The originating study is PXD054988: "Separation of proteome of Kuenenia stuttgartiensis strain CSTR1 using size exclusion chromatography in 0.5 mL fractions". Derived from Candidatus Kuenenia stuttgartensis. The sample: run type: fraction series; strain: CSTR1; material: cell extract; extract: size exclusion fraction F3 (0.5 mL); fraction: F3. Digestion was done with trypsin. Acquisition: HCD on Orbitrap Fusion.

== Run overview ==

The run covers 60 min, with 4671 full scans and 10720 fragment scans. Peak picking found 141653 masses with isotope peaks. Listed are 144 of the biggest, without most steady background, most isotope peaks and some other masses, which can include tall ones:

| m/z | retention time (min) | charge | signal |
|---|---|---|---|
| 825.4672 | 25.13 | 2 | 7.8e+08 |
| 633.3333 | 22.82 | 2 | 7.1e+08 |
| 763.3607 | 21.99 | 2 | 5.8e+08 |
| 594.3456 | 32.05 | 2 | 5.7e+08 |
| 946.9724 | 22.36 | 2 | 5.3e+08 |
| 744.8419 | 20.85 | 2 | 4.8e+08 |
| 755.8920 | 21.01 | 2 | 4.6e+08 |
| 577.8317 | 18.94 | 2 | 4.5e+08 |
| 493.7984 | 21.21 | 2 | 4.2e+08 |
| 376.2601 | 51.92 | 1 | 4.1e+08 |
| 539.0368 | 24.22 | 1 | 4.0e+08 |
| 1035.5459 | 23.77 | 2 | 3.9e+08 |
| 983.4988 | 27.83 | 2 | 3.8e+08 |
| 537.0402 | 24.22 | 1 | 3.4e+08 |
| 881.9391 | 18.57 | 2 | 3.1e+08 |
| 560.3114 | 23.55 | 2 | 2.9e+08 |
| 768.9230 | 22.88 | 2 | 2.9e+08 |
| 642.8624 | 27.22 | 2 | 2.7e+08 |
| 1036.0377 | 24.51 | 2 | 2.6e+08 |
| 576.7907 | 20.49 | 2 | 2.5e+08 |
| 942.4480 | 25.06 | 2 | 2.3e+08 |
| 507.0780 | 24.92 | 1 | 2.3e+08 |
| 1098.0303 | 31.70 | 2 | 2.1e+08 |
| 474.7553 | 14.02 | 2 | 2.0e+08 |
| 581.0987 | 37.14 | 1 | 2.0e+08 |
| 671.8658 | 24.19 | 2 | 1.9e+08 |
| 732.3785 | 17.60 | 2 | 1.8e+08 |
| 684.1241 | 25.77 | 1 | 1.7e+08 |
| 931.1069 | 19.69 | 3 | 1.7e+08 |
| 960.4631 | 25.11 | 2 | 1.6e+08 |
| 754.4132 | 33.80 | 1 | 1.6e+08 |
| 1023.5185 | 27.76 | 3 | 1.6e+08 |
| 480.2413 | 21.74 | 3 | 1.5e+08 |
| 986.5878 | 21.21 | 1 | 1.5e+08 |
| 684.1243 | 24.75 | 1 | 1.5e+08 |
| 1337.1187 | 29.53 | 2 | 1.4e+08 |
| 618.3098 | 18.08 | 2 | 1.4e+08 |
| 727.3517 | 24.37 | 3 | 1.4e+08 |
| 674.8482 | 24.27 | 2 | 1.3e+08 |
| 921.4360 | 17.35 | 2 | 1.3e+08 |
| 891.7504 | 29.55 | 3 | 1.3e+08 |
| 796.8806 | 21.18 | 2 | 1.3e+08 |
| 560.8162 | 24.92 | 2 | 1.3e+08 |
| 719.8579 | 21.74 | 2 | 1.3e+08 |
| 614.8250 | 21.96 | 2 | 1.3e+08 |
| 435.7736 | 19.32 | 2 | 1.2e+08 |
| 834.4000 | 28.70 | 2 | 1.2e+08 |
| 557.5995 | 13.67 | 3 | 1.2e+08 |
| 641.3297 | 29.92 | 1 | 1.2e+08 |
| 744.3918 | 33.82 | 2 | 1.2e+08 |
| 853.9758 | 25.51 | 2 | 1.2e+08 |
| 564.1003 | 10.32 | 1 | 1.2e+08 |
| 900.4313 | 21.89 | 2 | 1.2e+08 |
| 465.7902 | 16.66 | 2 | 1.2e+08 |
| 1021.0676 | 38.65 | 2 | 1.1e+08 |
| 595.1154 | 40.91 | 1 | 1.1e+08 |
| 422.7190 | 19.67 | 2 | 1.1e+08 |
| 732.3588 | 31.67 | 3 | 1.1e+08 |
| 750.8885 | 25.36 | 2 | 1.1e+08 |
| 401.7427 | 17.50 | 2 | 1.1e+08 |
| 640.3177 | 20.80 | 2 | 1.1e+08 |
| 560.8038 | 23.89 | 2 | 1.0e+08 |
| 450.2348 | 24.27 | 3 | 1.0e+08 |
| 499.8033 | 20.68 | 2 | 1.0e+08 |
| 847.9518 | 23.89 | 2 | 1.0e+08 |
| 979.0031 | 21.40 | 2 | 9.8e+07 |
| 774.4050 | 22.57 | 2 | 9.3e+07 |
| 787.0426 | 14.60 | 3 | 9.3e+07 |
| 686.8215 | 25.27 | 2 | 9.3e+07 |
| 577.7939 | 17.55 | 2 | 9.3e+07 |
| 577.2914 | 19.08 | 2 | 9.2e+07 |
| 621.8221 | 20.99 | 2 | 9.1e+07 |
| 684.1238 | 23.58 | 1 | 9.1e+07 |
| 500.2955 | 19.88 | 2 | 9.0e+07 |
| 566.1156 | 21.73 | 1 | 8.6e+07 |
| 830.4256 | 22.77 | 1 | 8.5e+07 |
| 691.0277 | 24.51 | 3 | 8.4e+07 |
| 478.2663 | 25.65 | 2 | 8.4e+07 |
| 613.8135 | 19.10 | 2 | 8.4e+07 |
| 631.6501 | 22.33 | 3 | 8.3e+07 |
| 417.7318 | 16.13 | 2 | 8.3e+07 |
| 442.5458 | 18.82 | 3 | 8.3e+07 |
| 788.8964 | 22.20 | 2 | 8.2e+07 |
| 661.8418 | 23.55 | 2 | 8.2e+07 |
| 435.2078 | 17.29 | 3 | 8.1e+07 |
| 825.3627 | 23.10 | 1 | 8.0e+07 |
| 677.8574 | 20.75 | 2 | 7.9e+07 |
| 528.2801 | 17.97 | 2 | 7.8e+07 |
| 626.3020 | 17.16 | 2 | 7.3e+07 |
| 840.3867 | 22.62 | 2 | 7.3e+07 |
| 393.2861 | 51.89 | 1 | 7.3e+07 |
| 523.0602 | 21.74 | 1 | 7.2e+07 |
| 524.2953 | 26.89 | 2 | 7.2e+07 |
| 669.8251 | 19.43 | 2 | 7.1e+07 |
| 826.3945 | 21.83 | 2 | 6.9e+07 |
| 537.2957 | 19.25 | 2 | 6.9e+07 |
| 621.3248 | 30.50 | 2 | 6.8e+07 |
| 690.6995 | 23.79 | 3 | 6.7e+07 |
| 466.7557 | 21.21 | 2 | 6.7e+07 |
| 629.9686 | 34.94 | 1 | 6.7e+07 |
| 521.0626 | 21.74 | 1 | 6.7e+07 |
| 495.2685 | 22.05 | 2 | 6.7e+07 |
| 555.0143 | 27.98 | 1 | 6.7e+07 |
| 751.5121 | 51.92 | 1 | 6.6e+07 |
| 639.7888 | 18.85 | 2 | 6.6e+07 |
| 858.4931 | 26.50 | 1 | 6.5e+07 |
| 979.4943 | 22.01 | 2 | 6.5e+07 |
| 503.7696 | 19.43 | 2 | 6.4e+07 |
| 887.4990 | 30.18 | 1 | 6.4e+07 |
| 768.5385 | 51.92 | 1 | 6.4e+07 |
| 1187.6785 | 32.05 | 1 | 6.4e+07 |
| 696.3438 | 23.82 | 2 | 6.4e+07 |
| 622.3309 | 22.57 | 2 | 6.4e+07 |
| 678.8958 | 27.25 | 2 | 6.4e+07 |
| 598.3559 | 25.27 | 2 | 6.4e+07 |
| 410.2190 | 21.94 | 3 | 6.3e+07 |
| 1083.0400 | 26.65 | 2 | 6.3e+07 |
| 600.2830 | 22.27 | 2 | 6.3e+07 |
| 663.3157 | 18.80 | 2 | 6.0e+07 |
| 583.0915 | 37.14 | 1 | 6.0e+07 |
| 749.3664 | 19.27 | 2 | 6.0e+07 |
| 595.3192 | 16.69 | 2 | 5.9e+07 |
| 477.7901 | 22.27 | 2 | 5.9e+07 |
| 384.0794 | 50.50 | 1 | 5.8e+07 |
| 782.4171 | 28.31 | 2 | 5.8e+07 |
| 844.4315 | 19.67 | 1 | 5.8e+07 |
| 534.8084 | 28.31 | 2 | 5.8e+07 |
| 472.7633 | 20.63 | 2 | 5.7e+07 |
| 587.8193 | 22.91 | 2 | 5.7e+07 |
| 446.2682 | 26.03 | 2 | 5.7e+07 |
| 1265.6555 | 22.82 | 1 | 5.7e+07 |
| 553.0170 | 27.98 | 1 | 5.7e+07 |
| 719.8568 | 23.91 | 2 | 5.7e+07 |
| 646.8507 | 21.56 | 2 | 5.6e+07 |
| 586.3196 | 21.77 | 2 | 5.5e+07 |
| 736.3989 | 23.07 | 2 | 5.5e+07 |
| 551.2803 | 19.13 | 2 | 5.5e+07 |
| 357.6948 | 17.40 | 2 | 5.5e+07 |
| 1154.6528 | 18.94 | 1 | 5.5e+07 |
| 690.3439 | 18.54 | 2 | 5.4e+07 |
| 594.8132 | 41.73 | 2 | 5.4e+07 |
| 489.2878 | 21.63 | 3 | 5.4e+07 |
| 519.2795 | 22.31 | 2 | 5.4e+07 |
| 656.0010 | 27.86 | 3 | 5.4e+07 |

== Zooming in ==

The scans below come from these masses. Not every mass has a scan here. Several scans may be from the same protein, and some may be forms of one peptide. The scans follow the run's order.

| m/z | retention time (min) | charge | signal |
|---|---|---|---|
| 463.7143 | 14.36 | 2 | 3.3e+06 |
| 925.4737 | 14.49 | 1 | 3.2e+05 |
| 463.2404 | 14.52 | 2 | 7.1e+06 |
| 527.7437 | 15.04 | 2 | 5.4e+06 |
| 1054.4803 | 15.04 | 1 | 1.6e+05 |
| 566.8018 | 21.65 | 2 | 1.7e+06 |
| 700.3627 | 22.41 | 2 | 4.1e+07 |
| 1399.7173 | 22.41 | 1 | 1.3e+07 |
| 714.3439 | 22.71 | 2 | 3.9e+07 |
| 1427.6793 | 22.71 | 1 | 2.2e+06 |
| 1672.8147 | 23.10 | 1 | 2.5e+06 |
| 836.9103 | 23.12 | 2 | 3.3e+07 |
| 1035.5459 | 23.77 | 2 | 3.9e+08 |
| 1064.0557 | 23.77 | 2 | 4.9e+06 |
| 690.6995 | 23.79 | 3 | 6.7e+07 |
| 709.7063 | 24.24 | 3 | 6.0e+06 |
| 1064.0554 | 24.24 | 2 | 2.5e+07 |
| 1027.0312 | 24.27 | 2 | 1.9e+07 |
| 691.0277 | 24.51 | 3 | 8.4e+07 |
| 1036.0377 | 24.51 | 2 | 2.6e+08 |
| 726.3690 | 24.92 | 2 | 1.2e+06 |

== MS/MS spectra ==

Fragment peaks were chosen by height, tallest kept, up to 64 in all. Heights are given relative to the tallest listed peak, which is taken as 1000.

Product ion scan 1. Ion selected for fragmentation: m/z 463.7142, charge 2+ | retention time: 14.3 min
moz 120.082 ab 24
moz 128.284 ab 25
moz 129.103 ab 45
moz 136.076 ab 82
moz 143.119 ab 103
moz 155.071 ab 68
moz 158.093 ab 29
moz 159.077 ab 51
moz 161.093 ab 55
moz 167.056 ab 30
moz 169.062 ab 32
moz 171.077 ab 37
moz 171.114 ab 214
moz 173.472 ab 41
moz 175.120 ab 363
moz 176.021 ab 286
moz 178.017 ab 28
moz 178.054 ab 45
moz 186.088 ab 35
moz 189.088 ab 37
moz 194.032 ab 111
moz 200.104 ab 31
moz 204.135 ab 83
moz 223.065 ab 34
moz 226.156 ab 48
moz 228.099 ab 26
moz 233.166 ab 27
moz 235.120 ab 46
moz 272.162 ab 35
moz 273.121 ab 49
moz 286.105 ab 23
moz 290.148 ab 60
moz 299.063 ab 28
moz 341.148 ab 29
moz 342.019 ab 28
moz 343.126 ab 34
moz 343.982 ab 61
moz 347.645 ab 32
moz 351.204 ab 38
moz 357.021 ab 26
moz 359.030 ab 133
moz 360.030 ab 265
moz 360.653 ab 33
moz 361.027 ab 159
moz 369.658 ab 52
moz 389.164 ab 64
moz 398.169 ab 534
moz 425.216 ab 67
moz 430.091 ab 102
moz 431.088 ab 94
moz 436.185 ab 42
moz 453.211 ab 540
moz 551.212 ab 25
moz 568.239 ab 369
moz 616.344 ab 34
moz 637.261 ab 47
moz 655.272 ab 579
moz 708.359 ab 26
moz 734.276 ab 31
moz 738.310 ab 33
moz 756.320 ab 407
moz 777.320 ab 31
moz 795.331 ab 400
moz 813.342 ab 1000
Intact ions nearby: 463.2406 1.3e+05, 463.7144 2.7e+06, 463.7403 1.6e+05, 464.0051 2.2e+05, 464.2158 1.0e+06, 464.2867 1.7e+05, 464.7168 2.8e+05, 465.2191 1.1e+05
Top candidate: LGTSDYDR (prob. 0.99)
From: S-layer protein (KsCSTR_09970, A0A6G7GLF5, Kuenenia stuttgartiensis)
Fragment ions: 813.342 (y(7)); 655.272 (y(5)); 453.211 (y(3)); 398.169 (y(7)-H2O^2+); 756.320 (y(6)); 795.331 (y(7)-H2O); 568.239 (y(4)); 175.120 (y(1)); 171.114 (b(2)); 143.119 (a(2)); 136.076 (imm. Y); 290.148 (y(2)); 161.093 (internal TS-CO); 369.658 (y(6)-H2O^2+); 159.077 (internal GT); 273.121 (y(2)-NH3); 637.261 (y(5)-H2O); 436.185 (y(3)-NH3); 189.088 (internal TS); 171.077 (internal TS-H2O); 272.162 (b(3)); 738.310 (y(6)-H2O); 158.093 (y(1)-NH3); 551.212 (y(4)-NH3)

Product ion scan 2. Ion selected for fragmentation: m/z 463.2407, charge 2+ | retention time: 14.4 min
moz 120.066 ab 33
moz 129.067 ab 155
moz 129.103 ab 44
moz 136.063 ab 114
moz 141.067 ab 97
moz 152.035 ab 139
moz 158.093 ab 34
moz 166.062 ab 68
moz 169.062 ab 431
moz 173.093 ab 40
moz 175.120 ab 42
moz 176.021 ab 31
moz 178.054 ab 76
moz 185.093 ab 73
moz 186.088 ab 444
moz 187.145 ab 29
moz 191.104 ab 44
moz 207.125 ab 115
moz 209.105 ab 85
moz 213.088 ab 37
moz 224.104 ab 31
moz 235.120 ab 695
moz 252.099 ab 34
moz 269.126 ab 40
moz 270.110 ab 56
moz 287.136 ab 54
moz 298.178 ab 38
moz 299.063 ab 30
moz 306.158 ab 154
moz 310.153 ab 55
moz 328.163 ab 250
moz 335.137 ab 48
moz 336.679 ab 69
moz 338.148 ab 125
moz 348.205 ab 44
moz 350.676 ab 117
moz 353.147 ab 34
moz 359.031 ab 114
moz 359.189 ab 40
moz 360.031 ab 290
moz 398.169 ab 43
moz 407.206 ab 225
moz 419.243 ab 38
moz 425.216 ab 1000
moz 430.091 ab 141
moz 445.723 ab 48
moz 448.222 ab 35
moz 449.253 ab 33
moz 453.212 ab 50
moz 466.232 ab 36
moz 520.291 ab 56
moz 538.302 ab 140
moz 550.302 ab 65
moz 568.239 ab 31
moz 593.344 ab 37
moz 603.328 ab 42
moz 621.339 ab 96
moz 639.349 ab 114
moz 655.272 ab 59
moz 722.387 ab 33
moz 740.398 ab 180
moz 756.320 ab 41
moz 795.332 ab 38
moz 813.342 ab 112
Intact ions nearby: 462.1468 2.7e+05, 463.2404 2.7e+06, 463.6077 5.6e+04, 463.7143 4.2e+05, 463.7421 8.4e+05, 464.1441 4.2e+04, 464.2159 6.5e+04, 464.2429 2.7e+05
Top candidate: GQTTLPHAT (prob. 0.99)
From: S-layer protein (KsCSTR_09970, A0A6G7GLF5, Kuenenia stuttgartiensis)
Fragment ions: 425.216 (y(4)); 235.120 (internal PH); 186.088 (b(2)); 169.062 (b(2)-NH3); 328.163 (y(3)); 407.206 (y(4)-H2O); 740.398 (y(7)); 306.158 (internal PHA); 538.302 (y(5)); 207.125 (internal PH-CO); 639.349 (y(6)); 621.339 (y(6)-H2O); 209.105 (internal HA); 270.110 (b(3)-NH3); 520.291 (y(5)-H2O); 310.153 (y(3)-H2O); 287.136 (b(3)); 348.205 (internal LPH); 191.104 (y(2)); 359.189 (b(7)-H2O^2+); 269.126 (b(3)-H2O); 173.093 (y(2)-H2O); 419.243 (internal LPHA); 158.093 (a(2)); 449.253 (internal TLPH); 722.387 (y(7)-H2O); 120.066 (y(1))

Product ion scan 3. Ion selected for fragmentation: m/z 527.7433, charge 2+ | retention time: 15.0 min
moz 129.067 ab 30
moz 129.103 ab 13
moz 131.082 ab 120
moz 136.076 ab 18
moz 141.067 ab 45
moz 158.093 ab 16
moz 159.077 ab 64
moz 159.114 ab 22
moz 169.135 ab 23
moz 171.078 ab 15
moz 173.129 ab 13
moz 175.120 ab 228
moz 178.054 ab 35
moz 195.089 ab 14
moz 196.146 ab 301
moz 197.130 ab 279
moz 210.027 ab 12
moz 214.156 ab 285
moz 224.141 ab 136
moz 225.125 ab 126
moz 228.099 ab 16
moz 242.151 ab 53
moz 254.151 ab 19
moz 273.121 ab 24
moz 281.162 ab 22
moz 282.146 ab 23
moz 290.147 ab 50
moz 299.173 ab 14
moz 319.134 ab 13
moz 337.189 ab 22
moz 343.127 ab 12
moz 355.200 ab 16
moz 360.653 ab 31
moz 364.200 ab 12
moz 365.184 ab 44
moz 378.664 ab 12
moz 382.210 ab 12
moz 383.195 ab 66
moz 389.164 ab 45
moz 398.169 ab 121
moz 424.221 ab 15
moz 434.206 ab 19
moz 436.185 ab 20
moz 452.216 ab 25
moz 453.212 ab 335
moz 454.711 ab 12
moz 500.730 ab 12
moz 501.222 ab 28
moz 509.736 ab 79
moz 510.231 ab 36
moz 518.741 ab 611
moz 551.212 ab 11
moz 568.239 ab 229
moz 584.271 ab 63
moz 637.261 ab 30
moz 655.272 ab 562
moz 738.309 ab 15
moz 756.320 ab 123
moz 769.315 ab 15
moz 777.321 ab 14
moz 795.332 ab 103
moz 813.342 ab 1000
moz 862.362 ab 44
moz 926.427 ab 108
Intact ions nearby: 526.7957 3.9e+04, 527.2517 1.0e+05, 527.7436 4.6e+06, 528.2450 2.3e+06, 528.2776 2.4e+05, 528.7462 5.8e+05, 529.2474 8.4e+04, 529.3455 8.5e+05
Against scan 1, the neutral mass is about 128.06 Da heavier. The peaks in common include that scan's y(1), y(2), y(3), y(4), y(5), y(6) and y(7). Moved by the same mass: scan 1's b(2) to 299.173 (b(3) here).
Top candidate: QLGTSDYDR (prob. 0.99)
From: S-layer protein (KsCSTR_09970, A0A6G7GLF5, Kuenenia stuttgartiensis)
Fragment ions: 813.342 (y(7)); 518.741 (precursor-H2O^2+); 655.272 (y(5)); 453.212 (y(3)); 214.156 (a(2)); 568.239 (y(4)); 175.120 (y(1)); 224.141 (b(2)-H2O); 225.125 (b(2)-NH3); 756.320 (y(6)); 398.169 (y(7)-H2O^2+); 131.082 (internal GT-CO); 926.427 (y(8)); 795.332 (y(7)-H2O); 383.195 (b(4)-NH3); 159.077 (internal GT); 584.271 (b(6)-H2O); 242.151 (b(2)); 290.147 (y(2)); 141.067 (internal GT-H2O); 862.362 (b(8)-H2O); 637.261 (y(5)-H2O); 273.121 (y(2)-NH3); 282.146 (b(3)-NH3); 281.162 (b(3)-H2O); 436.185 (y(3)-NH3); 136.076 (imm. Y); 158.093 (y(1)-NH3); 738.309 (y(6)-H2O); 299.173 (b(3)); 319.134 (y(5)-H2O^2+); 382.210 (b(4)-H2O); 454.711 (y(8)-H2O^2+); 378.664 (y(6)^2+); 551.212 (y(4)-NH3)

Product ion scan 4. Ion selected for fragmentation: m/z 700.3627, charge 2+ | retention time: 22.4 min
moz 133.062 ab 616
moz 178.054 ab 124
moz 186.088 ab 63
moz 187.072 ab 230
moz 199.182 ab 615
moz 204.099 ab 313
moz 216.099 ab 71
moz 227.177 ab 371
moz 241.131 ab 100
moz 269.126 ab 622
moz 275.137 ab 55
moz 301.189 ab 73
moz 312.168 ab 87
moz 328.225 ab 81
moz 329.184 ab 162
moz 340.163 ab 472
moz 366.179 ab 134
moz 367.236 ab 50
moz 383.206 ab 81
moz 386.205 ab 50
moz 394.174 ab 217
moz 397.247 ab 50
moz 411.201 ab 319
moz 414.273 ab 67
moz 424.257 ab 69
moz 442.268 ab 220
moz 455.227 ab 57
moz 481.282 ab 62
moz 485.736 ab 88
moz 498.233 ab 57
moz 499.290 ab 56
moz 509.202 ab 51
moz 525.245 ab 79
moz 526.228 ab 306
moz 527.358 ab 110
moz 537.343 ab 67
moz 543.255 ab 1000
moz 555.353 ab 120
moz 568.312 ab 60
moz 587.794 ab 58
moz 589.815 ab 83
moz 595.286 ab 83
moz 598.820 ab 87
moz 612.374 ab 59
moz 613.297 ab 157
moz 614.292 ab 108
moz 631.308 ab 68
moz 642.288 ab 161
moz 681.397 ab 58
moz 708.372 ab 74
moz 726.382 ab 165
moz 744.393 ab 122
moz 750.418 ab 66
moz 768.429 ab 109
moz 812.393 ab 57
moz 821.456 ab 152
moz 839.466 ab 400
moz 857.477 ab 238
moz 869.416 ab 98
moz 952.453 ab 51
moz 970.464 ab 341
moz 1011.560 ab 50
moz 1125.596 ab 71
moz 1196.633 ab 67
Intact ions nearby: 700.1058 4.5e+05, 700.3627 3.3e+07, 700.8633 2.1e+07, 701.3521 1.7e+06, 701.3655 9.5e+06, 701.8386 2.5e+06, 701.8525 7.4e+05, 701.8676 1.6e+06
Top candidate: LITGGLGSSAPGNAAN (prob. 0.99)
From: S-layer protein (KsCSTR_09970, A0A6G7GLF5, Kuenenia stuttgartiensis)
Fragment ions: 543.255 (y(6)); 269.126 (internal PGN); 133.062 (y(1)); 199.182 (a(2)); 340.163 (internal APGN); 839.466 (b(10)-H2O); 227.177 (b(2)); 411.201 (internal PGNAA); 204.099 (y(2)); 526.228 (y(6)-NH3); 857.477 (b(10)); 187.072 (y(2)-NH3); 442.268 (b(5)); 329.184 (internal ITGG); 555.353 (b(6)); 527.358 (a(6)); 768.429 (b(9)-H2O); 614.292 (y(7)); 328.225 (b(3)); 216.099 (internal TGG); 1125.596 (b(13)); 424.257 (b(5)-H2O); 414.273 (a(5)); 537.343 (b(6)-H2O); 1196.633 (b(14)); 186.088 (y(2)-H2O); 612.374 (b(7)); 681.397 (b(8)-H2O); 275.137 (y(3)); 367.236 (b(4)-H2O); 1011.560 (b(12))

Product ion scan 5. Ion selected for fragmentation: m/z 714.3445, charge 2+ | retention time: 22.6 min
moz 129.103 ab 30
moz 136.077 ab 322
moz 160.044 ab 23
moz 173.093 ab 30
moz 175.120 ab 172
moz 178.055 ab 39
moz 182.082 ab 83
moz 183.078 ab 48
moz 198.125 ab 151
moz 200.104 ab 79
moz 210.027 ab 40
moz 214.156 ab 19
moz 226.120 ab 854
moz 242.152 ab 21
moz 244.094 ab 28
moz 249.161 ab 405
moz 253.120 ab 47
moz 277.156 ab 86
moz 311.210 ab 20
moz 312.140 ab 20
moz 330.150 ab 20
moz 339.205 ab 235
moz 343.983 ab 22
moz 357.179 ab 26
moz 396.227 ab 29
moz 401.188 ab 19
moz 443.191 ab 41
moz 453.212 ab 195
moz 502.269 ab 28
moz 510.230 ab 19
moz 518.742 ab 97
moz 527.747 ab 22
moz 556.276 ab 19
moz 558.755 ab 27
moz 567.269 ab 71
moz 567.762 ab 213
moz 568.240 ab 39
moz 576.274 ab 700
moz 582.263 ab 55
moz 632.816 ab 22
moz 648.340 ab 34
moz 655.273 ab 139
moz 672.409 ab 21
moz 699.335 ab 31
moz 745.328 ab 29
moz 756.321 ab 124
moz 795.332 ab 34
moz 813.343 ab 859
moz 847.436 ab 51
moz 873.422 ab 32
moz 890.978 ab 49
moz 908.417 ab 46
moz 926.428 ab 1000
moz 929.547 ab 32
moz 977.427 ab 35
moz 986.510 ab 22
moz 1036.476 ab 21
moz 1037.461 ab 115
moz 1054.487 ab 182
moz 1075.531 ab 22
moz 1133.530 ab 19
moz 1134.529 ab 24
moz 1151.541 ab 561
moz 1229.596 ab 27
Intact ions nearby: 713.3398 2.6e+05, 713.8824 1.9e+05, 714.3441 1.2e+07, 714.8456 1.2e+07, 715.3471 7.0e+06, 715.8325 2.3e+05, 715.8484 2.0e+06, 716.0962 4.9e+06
Compared with scan 3, this peptide measures about 373.20 Da heavier. The peaks in common include scan 3's y(1), y(3), y(4), y(5), y(6), y(7) and y(8).
Top candidate: YLPQLGTSDYDR (prob. 0.99)
From: S-layer protein (KsCSTR_09970, A0A6G7GLF5, Kuenenia stuttgartiensis)
Fragment ions: 926.428 (y(8)); 813.343 (y(7)); 226.120 (internal PQ); 576.274 (y(10)^2+); 1151.541 (y(10)); 249.161 (a(2)); 136.077 (imm. Y); 339.205 (internal LPQ); 567.762 (y(10)-NH3^2+); 453.212 (y(3)); 1054.487 (y(9)); 175.120 (y(1)); 198.125 (internal PQ-CO); 655.273 (y(5)); 756.321 (y(6)); 1037.461 (y(9)-NH3); 518.742 (y(9)-H2O^2+); 277.156 (b(2)); 567.269 (y(10)-H2O^2+); 908.417 (y(8)-H2O); 568.240 (y(4)); 795.332 (y(7)-H2O); 396.227 (internal PQLG); 502.269 (b(4)); 1134.529 (y(10)-H2O isotope); 527.747 (y(9)^2+); 632.816 (y(11)^2+); 242.152 (internal QL); 1036.476 (y(9)-H2O); 1133.530 (y(10)-H2O); 214.156 (internal QL-CO)

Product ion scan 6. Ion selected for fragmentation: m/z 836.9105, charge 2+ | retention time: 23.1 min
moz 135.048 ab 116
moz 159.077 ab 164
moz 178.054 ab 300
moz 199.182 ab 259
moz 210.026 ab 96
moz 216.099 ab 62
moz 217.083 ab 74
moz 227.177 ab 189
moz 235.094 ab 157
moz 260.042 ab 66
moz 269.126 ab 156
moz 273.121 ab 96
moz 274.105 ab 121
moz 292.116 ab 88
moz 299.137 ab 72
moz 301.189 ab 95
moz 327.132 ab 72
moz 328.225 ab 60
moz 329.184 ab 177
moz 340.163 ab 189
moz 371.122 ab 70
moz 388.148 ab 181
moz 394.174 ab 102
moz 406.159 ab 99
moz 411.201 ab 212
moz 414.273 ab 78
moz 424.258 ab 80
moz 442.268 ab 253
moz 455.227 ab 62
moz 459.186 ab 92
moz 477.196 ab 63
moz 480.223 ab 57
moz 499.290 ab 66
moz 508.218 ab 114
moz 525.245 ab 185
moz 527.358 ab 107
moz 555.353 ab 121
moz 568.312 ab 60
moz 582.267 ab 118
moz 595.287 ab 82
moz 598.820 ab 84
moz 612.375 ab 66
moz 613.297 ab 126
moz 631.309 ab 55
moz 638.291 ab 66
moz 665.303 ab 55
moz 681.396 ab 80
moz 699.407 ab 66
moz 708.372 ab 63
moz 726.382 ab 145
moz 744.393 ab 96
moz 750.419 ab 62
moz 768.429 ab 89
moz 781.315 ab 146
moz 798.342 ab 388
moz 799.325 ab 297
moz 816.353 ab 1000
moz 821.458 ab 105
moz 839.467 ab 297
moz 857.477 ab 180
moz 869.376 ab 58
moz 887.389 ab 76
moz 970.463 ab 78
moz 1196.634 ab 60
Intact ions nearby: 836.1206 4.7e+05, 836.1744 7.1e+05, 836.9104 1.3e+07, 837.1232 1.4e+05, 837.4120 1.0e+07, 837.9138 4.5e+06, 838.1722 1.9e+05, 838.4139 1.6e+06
Against scan 4, the neutral mass is about 273.10 Da heavier. Shared peaks include scan 4's b(2), b(3), b(5), b(6), b(7), b(10) and b(14). Shifted by that mass: that scan's y(1) to 406.159 (y(4) here), y(2) to 477.196 (y(5) here), y(6) to 816.353 (y(9) here), y(7) to 887.389 (y(10) here).
Top candidate: LITGGLGSSAPGNAANGTD (prob. 0.99)
From: S-layer protein (KsCSTR_09970, A0A6G7GLF5, Kuenenia stuttgartiensis)
Fragment ions: 816.353 (y(9)); 798.342 (y(9)-H2O); 839.467 (b(10)-H2O); 799.325 (y(9)-NH3); 199.182 (a(2)); 442.268 (b(5)); 411.201 (internal PGNAA); 340.163 (internal APGN); 227.177 (b(2)); 525.245 (internal PGNAAN); 388.148 (y(4)-H2O); 857.477 (b(10)); 329.184 (internal ITGG); 159.077 (internal TG); 235.094 (y(2)); 269.126 (internal PGN); 274.105 (y(3)-H2O); 555.353 (b(6)); 527.358 (a(6)); 406.159 (y(4)); 273.121 (internal NGT); 459.186 (y(5)-H2O); 768.429 (b(9)-H2O); 292.116 (y(3)); 681.396 (b(8)-H2O); 424.258 (b(5)-H2O); 414.273 (a(5)); 887.389 (y(10)); 217.083 (y(2)-H2O); 612.375 (b(7)); 699.407 (b(8)); 477.196 (y(5)); 216.099 (internal TGG); 1196.634 (b(14)); 328.225 (b(3)); 869.376 (y(10)-H2O)

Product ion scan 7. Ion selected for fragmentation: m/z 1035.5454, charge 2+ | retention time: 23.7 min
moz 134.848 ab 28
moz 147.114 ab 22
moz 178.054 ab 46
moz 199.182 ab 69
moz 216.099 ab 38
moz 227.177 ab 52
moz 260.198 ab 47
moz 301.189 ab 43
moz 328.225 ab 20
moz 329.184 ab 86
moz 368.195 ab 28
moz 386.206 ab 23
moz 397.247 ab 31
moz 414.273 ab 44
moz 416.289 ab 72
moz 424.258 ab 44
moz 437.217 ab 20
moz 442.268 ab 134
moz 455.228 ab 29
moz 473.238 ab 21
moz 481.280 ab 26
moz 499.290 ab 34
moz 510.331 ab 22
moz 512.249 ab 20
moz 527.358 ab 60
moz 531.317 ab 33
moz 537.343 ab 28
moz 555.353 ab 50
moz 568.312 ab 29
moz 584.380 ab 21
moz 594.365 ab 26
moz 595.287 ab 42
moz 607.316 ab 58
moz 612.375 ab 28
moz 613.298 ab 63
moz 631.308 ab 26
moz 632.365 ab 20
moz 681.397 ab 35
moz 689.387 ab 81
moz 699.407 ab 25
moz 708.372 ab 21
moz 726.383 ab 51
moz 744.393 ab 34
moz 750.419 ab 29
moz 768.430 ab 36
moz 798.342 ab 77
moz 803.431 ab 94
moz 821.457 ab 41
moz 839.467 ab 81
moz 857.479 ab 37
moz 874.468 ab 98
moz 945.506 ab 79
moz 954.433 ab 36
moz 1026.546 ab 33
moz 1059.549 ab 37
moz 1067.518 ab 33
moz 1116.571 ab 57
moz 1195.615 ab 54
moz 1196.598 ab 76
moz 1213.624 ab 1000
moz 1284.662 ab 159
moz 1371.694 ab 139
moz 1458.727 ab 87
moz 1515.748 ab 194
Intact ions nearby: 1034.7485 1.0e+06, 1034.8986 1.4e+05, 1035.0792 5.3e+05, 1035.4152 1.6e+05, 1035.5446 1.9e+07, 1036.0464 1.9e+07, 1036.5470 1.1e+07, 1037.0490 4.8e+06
Against scan 6, the neutral mass is about 397.27 Da heavier. The peaks in common include that scan's b(2), b(3), b(5), b(6), b(7), b(8) and b(10). Shifted by that mass: that scan's y(2) to 632.365 (y(6) here), y(3) to 689.387 (y(7) here), y(4) to 803.431 (y(8) here), y(5) to 874.468 (y(9) here), y(9) to 1213.624 (y(13) here).
Top candidate: LITGGLGSSAPGNAANGTDGVLK (prob. 0.99)
From: S-layer protein (KsCSTR_09970, A0A6G7GLF5, Kuenenia stuttgartiensis)
Fragment ions: 1213.624 (y(13)); 1515.748 (y(17)); 1284.662 (y(14)); 1371.694 (y(15)); 442.268 (b(5)); 874.468 (y(9)); 803.431 (y(8)); 1458.727 (y(16)); 329.184 (internal ITGG); 689.387 (y(7)); 839.467 (b(10)-H2O); 945.506 (y(10)); 1196.598 (y(13)-NH3); 416.289 (y(4)); 199.182 (a(2)); 527.358 (a(6)); 607.316 (y(13)^2+); 1116.571 (y(12)); 1195.615 (y(13)-H2O); 227.177 (b(2)); 555.353 (b(6)); 260.198 (y(2)); 424.258 (b(5)-H2O); 414.273 (a(5)); 216.099 (internal TGG); 857.479 (b(10)); 1059.549 (y(11)); 768.430 (b(9)-H2O); 681.397 (b(8)-H2O); 531.317 (y(5)); 1026.546 (precursor-H2O^2+); 612.375 (b(7)); 537.343 (b(6)-H2O); 594.365 (b(7)-H2O); 699.407 (b(8)); 147.114 (y(1)); 584.380 (a(7)); 328.225 (b(3)); 632.365 (y(6))

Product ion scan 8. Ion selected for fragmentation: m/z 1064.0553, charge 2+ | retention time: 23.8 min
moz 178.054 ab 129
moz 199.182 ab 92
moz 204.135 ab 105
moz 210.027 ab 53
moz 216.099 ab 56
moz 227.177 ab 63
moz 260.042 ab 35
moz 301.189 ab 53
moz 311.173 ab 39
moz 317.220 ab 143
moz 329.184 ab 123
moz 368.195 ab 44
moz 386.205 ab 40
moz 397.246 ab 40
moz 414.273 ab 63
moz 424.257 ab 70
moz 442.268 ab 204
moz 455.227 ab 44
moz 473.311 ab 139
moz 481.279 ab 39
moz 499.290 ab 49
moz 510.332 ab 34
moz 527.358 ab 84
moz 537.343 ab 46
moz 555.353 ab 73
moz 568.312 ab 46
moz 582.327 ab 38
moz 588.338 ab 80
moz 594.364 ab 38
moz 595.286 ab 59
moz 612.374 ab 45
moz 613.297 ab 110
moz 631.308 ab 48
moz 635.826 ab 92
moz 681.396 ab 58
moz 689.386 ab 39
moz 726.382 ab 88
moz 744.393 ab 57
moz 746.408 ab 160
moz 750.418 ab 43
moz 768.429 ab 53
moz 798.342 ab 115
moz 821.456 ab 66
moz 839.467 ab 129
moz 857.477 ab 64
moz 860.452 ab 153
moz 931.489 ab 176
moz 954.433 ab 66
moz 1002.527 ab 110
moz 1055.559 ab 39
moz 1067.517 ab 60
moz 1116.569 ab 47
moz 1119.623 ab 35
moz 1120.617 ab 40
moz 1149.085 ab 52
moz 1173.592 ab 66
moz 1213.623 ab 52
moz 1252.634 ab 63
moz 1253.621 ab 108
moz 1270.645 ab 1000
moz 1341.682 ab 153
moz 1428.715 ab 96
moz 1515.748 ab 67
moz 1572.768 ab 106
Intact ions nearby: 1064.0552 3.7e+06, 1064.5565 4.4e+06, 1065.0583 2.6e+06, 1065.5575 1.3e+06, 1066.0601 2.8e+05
Top candidate: unknown

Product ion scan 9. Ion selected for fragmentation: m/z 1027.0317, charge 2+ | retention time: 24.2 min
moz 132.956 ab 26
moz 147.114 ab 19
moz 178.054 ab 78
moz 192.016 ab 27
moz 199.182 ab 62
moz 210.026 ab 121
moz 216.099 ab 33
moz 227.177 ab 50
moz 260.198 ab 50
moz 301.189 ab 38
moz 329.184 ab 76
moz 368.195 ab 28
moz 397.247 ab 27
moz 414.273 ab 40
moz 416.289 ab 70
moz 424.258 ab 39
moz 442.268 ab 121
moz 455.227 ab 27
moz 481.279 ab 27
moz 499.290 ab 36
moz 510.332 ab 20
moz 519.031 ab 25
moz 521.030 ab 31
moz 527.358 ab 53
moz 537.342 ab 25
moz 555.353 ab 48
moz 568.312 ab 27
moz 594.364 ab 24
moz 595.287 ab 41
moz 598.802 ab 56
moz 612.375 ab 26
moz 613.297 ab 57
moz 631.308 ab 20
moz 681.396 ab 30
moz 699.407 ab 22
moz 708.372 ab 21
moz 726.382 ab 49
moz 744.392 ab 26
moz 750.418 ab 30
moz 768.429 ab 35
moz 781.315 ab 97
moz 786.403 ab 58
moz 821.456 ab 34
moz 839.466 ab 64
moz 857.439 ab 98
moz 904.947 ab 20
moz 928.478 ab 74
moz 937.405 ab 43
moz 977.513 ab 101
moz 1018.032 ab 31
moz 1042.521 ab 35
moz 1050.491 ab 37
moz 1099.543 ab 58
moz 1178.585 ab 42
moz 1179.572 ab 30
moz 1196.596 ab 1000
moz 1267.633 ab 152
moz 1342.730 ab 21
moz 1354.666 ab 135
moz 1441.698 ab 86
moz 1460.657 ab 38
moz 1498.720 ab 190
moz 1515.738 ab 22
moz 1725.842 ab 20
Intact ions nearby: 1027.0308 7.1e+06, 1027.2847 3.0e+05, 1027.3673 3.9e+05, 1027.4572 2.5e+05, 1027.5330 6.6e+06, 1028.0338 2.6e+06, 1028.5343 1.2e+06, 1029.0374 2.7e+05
Compared with scan 7, the neutral mass is about 17.03 Da lighter. The peaks in common include that scan's b(2), b(5), b(6), b(7), b(8), y(1), y(2) and y(4). Shifted by that mass: that scan's y(8) to 786.403, y(9) to 857.439, y(10) to 928.478, y(11) to 1042.521, y(12) to 1099.543.
Top candidate: LITGGLGSSAPGNAAN[Ammonia-loss]GTDGVLK (prob. 0.70)
From: S-layer protein (KsCSTR_09970, A0A6G7GLF5, Kuenenia stuttgartiensis), if the peptide is right
Fragment ions: 1196.596 (y(13)); 1498.720 (y(17)); 1267.633 (y(14)); 1354.666 (y(15)); 442.268 (b(5)); 857.439 (y(9)); 1441.698 (y(16)); 329.184 (internal ITGG); 928.478 (y(10)); 416.289 (y(4)); 839.466 (b(10)-H2O); 199.182 (a(2)); 786.403 (y(8)); 1099.543 (y(12)); 598.802 (y(13)^2+); 527.358 (a(6)); 227.177 (b(2)); 260.198 (y(2)); 555.353 (b(6)); 1178.585 (y(13)-H2O); 414.273 (a(5)); 424.258 (b(5)-H2O); 768.429 (b(9)-H2O); 1042.521 (y(11)); 216.099 (internal TGG); 1018.032 (precursor-H2O^2+); 1179.572 (y(13)-NH3); 681.396 (b(8)-H2O); 612.375 (b(7)); 537.342 (b(6)-H2O); 594.364 (b(7)-H2O); 699.407 (b(8)); 1725.842 (y(20)); 904.947 (y(21)-H2O^2+); 147.114 (y(1))

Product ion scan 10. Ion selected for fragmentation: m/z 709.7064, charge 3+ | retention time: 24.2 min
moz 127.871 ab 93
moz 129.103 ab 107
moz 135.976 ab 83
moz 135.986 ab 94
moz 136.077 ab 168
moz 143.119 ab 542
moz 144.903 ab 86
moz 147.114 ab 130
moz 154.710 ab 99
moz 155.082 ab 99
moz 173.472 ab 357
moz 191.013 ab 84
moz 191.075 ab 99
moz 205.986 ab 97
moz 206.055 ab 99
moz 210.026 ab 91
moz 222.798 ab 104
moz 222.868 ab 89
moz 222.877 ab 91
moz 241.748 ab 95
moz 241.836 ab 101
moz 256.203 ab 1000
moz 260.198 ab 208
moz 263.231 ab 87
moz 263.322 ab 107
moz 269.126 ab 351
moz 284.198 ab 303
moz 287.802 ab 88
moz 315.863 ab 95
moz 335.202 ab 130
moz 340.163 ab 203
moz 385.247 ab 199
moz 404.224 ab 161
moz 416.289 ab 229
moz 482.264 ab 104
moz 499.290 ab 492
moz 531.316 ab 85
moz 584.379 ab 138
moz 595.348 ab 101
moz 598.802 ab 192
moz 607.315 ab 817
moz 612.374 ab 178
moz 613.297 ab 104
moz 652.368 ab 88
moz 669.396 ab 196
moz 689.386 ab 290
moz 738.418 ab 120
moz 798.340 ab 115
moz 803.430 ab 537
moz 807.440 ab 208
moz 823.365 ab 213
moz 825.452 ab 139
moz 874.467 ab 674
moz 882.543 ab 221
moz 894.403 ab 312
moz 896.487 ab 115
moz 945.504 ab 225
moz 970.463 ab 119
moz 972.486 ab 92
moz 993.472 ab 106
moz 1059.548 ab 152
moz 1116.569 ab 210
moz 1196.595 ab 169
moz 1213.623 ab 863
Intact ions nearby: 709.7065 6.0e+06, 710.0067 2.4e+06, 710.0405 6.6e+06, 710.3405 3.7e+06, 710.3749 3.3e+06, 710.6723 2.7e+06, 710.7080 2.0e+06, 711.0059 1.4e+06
Against scan 7, the neutral mass is about 57.02 Da heavier. Recurring here: that scan's y(7), y(8), y(9), y(10), y(11), y(12), y(13) and y(13)^2+. Moved by the same mass: scan 7's b(2) to 284.198, b(3) to 385.247, b(5) to 499.290, b(6) to 612.374, b(7) to 669.396.
Top candidate: [Carbamidomethyl]-LITGGLGSSAPGNAANGTDGVLK (prob. 0.65)
From: S-layer protein (KsCSTR_09970, A0A6G7GLF5, Kuenenia stuttgartiensis), if the peptide is right
Fragment ions: 256.203 (a(2)); 1213.623 (y(13)); 607.315 (y(13)^2+); 874.467 (y(9)); 143.119 (a(1)); 803.430 (y(8)); 499.290 (b(5)); 269.126 (internal PGN); 284.198 (b(2)); 689.386 (y(7)); 416.289 (y(4)); 945.504 (y(10)); 1116.569 (y(12)); 260.198 (y(2)); 340.163 (internal APGN); 385.247 (b(3)); 669.396 (b(7)); 598.802 (y(13)-NH3^2+); 612.374 (b(6)); 1196.595 (y(13)-NH3); 1059.548 (y(11)); 825.452 (b(9)-H2O); 584.379 (a(6)); 147.114 (y(1)); 738.418 (b(8)-H2O); 896.487 (b(10)-H2O); 129.103 (y(1)-H2O); 155.082 (internal PG); 531.316 (y(5))

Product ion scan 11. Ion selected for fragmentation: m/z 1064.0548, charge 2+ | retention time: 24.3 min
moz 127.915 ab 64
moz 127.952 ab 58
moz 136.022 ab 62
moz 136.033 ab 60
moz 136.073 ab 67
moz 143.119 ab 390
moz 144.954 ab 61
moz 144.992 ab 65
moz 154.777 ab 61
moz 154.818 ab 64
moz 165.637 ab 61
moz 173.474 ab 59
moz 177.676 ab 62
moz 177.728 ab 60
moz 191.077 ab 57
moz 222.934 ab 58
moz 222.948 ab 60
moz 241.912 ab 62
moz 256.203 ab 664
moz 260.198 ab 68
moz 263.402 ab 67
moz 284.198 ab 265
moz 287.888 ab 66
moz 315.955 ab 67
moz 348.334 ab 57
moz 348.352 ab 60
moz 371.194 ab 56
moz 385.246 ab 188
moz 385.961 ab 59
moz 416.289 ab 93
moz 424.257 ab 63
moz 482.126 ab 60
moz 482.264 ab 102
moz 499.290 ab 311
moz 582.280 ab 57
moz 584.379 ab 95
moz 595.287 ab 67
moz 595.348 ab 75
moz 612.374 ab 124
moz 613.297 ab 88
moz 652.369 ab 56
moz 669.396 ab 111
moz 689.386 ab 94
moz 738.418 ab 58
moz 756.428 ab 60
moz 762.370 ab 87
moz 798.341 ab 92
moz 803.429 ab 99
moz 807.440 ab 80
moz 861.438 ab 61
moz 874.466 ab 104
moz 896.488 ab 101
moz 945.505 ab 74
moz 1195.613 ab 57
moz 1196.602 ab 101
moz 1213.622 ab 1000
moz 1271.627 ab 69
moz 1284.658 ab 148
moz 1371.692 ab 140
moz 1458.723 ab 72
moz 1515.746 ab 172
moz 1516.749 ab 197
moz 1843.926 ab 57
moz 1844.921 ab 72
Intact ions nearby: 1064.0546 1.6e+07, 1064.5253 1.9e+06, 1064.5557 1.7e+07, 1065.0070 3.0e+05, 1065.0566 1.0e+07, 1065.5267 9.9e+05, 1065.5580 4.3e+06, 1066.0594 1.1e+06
Compared with scan 7, the neutral mass is about 57.02 Da heavier. Shared peaks include scan 7's y(8), y(9), y(10), y(13), y(14), y(15), y(16) and y(17). Shifted by that mass: scan 7's b(2) to 284.198, b(3) to 385.246, b(5) to 499.290, b(6) to 612.374, b(7) to 669.396.
Top candidate: [Carbamidomethyl]-LITGGLGSSAPGNAANGTDGVLK (prob. 0.65)
From: S-layer protein (KsCSTR_09970, A0A6G7GLF5, Kuenenia stuttgartiensis), if the peptide is right
Fragment ions: 1213.622 (y(13)); 256.203 (a(2)); 143.119 (a(1)); 499.290 (b(5)); 284.198 (b(2)); 1516.749 (y(17) isotope); 385.246 (b(3)); 1515.746 (y(17)); 1284.658 (y(14)); 1371.692 (y(15)); 612.374 (b(6)); 669.396 (b(7)); 874.466 (y(9)); 896.488 (b(10)-H2O); 1196.602 (y(13)-NH3); 803.429 (y(8)); 584.379 (a(6)); 689.386 (y(7)); 416.289 (y(4)); 945.505 (y(10)); 1458.723 (y(16)); 1844.921 (y(21) isotope); 260.198 (y(2)); 424.257 (b(4)-H2O); 756.428 (b(8)); 738.418 (b(8)-H2O); 1195.613 (y(13)-H2O); 1843.926 (y(21))

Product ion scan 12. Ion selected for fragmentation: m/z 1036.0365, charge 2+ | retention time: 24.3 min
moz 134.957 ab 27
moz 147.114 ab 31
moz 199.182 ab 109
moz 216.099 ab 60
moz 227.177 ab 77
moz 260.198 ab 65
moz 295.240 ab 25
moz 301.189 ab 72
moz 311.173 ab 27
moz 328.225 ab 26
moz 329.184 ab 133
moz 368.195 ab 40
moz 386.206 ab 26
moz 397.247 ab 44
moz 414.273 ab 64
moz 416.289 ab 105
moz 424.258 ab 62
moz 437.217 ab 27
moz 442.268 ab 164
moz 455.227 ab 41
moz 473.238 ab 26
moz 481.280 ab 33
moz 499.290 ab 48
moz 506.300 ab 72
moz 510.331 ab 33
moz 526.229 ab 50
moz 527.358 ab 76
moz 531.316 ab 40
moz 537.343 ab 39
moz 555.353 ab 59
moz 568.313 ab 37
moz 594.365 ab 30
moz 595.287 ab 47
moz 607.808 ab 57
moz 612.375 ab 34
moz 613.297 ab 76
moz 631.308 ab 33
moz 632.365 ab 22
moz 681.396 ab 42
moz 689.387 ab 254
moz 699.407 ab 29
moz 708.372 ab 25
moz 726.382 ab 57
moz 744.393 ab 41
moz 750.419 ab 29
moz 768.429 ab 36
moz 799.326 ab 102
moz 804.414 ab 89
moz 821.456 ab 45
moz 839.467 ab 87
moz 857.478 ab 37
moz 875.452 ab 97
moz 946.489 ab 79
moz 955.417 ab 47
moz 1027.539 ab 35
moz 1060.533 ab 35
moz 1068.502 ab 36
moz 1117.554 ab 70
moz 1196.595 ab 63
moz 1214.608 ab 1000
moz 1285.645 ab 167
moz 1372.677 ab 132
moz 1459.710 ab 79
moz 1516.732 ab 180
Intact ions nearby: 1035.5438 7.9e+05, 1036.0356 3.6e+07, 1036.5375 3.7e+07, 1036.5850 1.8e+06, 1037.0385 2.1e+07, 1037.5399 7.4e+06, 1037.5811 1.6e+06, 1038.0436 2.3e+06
Compared with scan 7, the neutral mass is about 0.98 Da heavier. Shared peaks include that scan's b(8), b(10), y(1), y(2), y(4), y(5), y(6) and y(7). Moved by the same mass: that scan's y(8) to 804.414, y(9) to 875.452, y(10) to 946.489, y(11) to 1060.533, y(12) to 1117.554.
Top candidate: LITGGLGSSAPGNAAN[Deamidated]GTDGVLK (prob. 0.99)
From: S-layer protein (KsCSTR_09970, A0A6G7GLF5, Kuenenia stuttgartiensis)
Fragment ions: 1214.608 (y(13)); 689.387 (y(7)); 1516.732 (y(17)); 1285.645 (y(14)); 442.268 (b(5)); 329.184 (internal ITGG); 1372.677 (y(15)); 199.182 (a(2)); 416.289 (y(4)); 875.452 (y(9)); 804.414 (y(8)); 839.467 (b(10)-H2O); 946.489 (y(10)); 1459.710 (y(16)); 227.177 (b(2)); 527.358 (a(6)); 1117.554 (y(12)); 260.198 (y(2)); 414.273 (a(5)); 1196.595 (y(13)-H2O); 424.258 (b(5)-H2O); 216.099 (internal TGG); 555.353 (b(6)); 607.808 (y(13)^2+); 526.229 (internal PGNAAN[Deamidated]); 681.396 (b(8)-H2O); 531.316 (y(5)); 537.343 (b(6)-H2O); 857.478 (b(10)); 768.429 (b(9)-H2O); 1060.533 (y(11)); 1027.539 (precursor-NH3^2+); 612.375 (b(7)); 147.114 (y(1)); 594.365 (b(7)-H2O); 699.407 (b(8)); 328.225 (b(3)); 632.365 (y(6))

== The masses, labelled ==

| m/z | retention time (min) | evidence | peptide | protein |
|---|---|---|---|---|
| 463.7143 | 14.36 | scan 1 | LGTSDYDR | S-layer protein (A0A6G7GLF5) |
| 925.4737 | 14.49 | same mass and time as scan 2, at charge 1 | GQTTLPHAT | S-layer protein (A0A6G7GLF5) |
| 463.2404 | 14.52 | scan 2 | GQTTLPHAT | S-layer protein (A0A6G7GLF5) |
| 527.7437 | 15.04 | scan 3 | QLGTSDYDR | S-layer protein (A0A6G7GLF5) |
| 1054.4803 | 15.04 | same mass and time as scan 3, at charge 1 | QLGTSDYDR | S-layer protein (A0A6G7GLF5) |
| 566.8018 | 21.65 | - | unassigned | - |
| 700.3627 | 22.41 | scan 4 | LITGGLGSSAPGNAAN | S-layer protein (A0A6G7GLF5) |
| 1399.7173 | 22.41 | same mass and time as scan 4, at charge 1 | LITGGLGSSAPGNAAN | S-layer protein (A0A6G7GLF5) |
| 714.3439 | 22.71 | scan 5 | YLPQLGTSDYDR | S-layer protein (A0A6G7GLF5) |
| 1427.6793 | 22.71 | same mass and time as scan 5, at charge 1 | YLPQLGTSDYDR | S-layer protein (A0A6G7GLF5) |
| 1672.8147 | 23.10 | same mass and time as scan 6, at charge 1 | LITGGLGSSAPGNAANGTD | S-layer protein (A0A6G7GLF5) |
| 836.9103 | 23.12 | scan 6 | LITGGLGSSAPGNAANGTD | S-layer protein (A0A6G7GLF5) |
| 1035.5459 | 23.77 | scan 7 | LITGGLGSSAPGNAANGTDGVLK | S-layer protein (A0A6G7GLF5) |
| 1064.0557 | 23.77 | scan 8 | unassigned | - |
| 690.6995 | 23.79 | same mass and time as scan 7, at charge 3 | LITGGLGSSAPGNAANGTDGVLK | S-layer protein (A0A6G7GLF5) |
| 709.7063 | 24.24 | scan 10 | [Carbamidomethyl]-LITGGLGSSAPGNAANGTDGVLK (uncertain) | S-layer protein (A0A6G7GLF5), if the peptide is right |
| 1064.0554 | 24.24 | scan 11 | [Carbamidomethyl]-LITGGLGSSAPGNAANGTDGVLK (uncertain) | S-layer protein (A0A6G7GLF5), if the peptide is right |
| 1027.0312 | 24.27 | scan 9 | LITGGLGSSAPGNAAN[Ammonia-loss]GTDGVLK (uncertain) | S-layer protein (A0A6G7GLF5), if the peptide is right |
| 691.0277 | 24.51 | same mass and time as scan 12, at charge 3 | LITGGLGSSAPGNAAN[Deamidated]GTDGVLK | S-layer protein (A0A6G7GLF5) |
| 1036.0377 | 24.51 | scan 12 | LITGGLGSSAPGNAAN[Deamidated]GTDGVLK | S-layer protein (A0A6G7GLF5) |
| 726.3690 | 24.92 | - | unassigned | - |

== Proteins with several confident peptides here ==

- Scans 1, 2, 3, 4, 5, 6, 7 and 12: 7 peptides of S-layer protein (KsCSTR_09970, A0A6G7GLF5, Kuenenia stuttgartiensis). These scans cover residues 45-56, 101-109 and 139-161 of its 1563 residues. Scans 9, 10 and 11 may belong here too.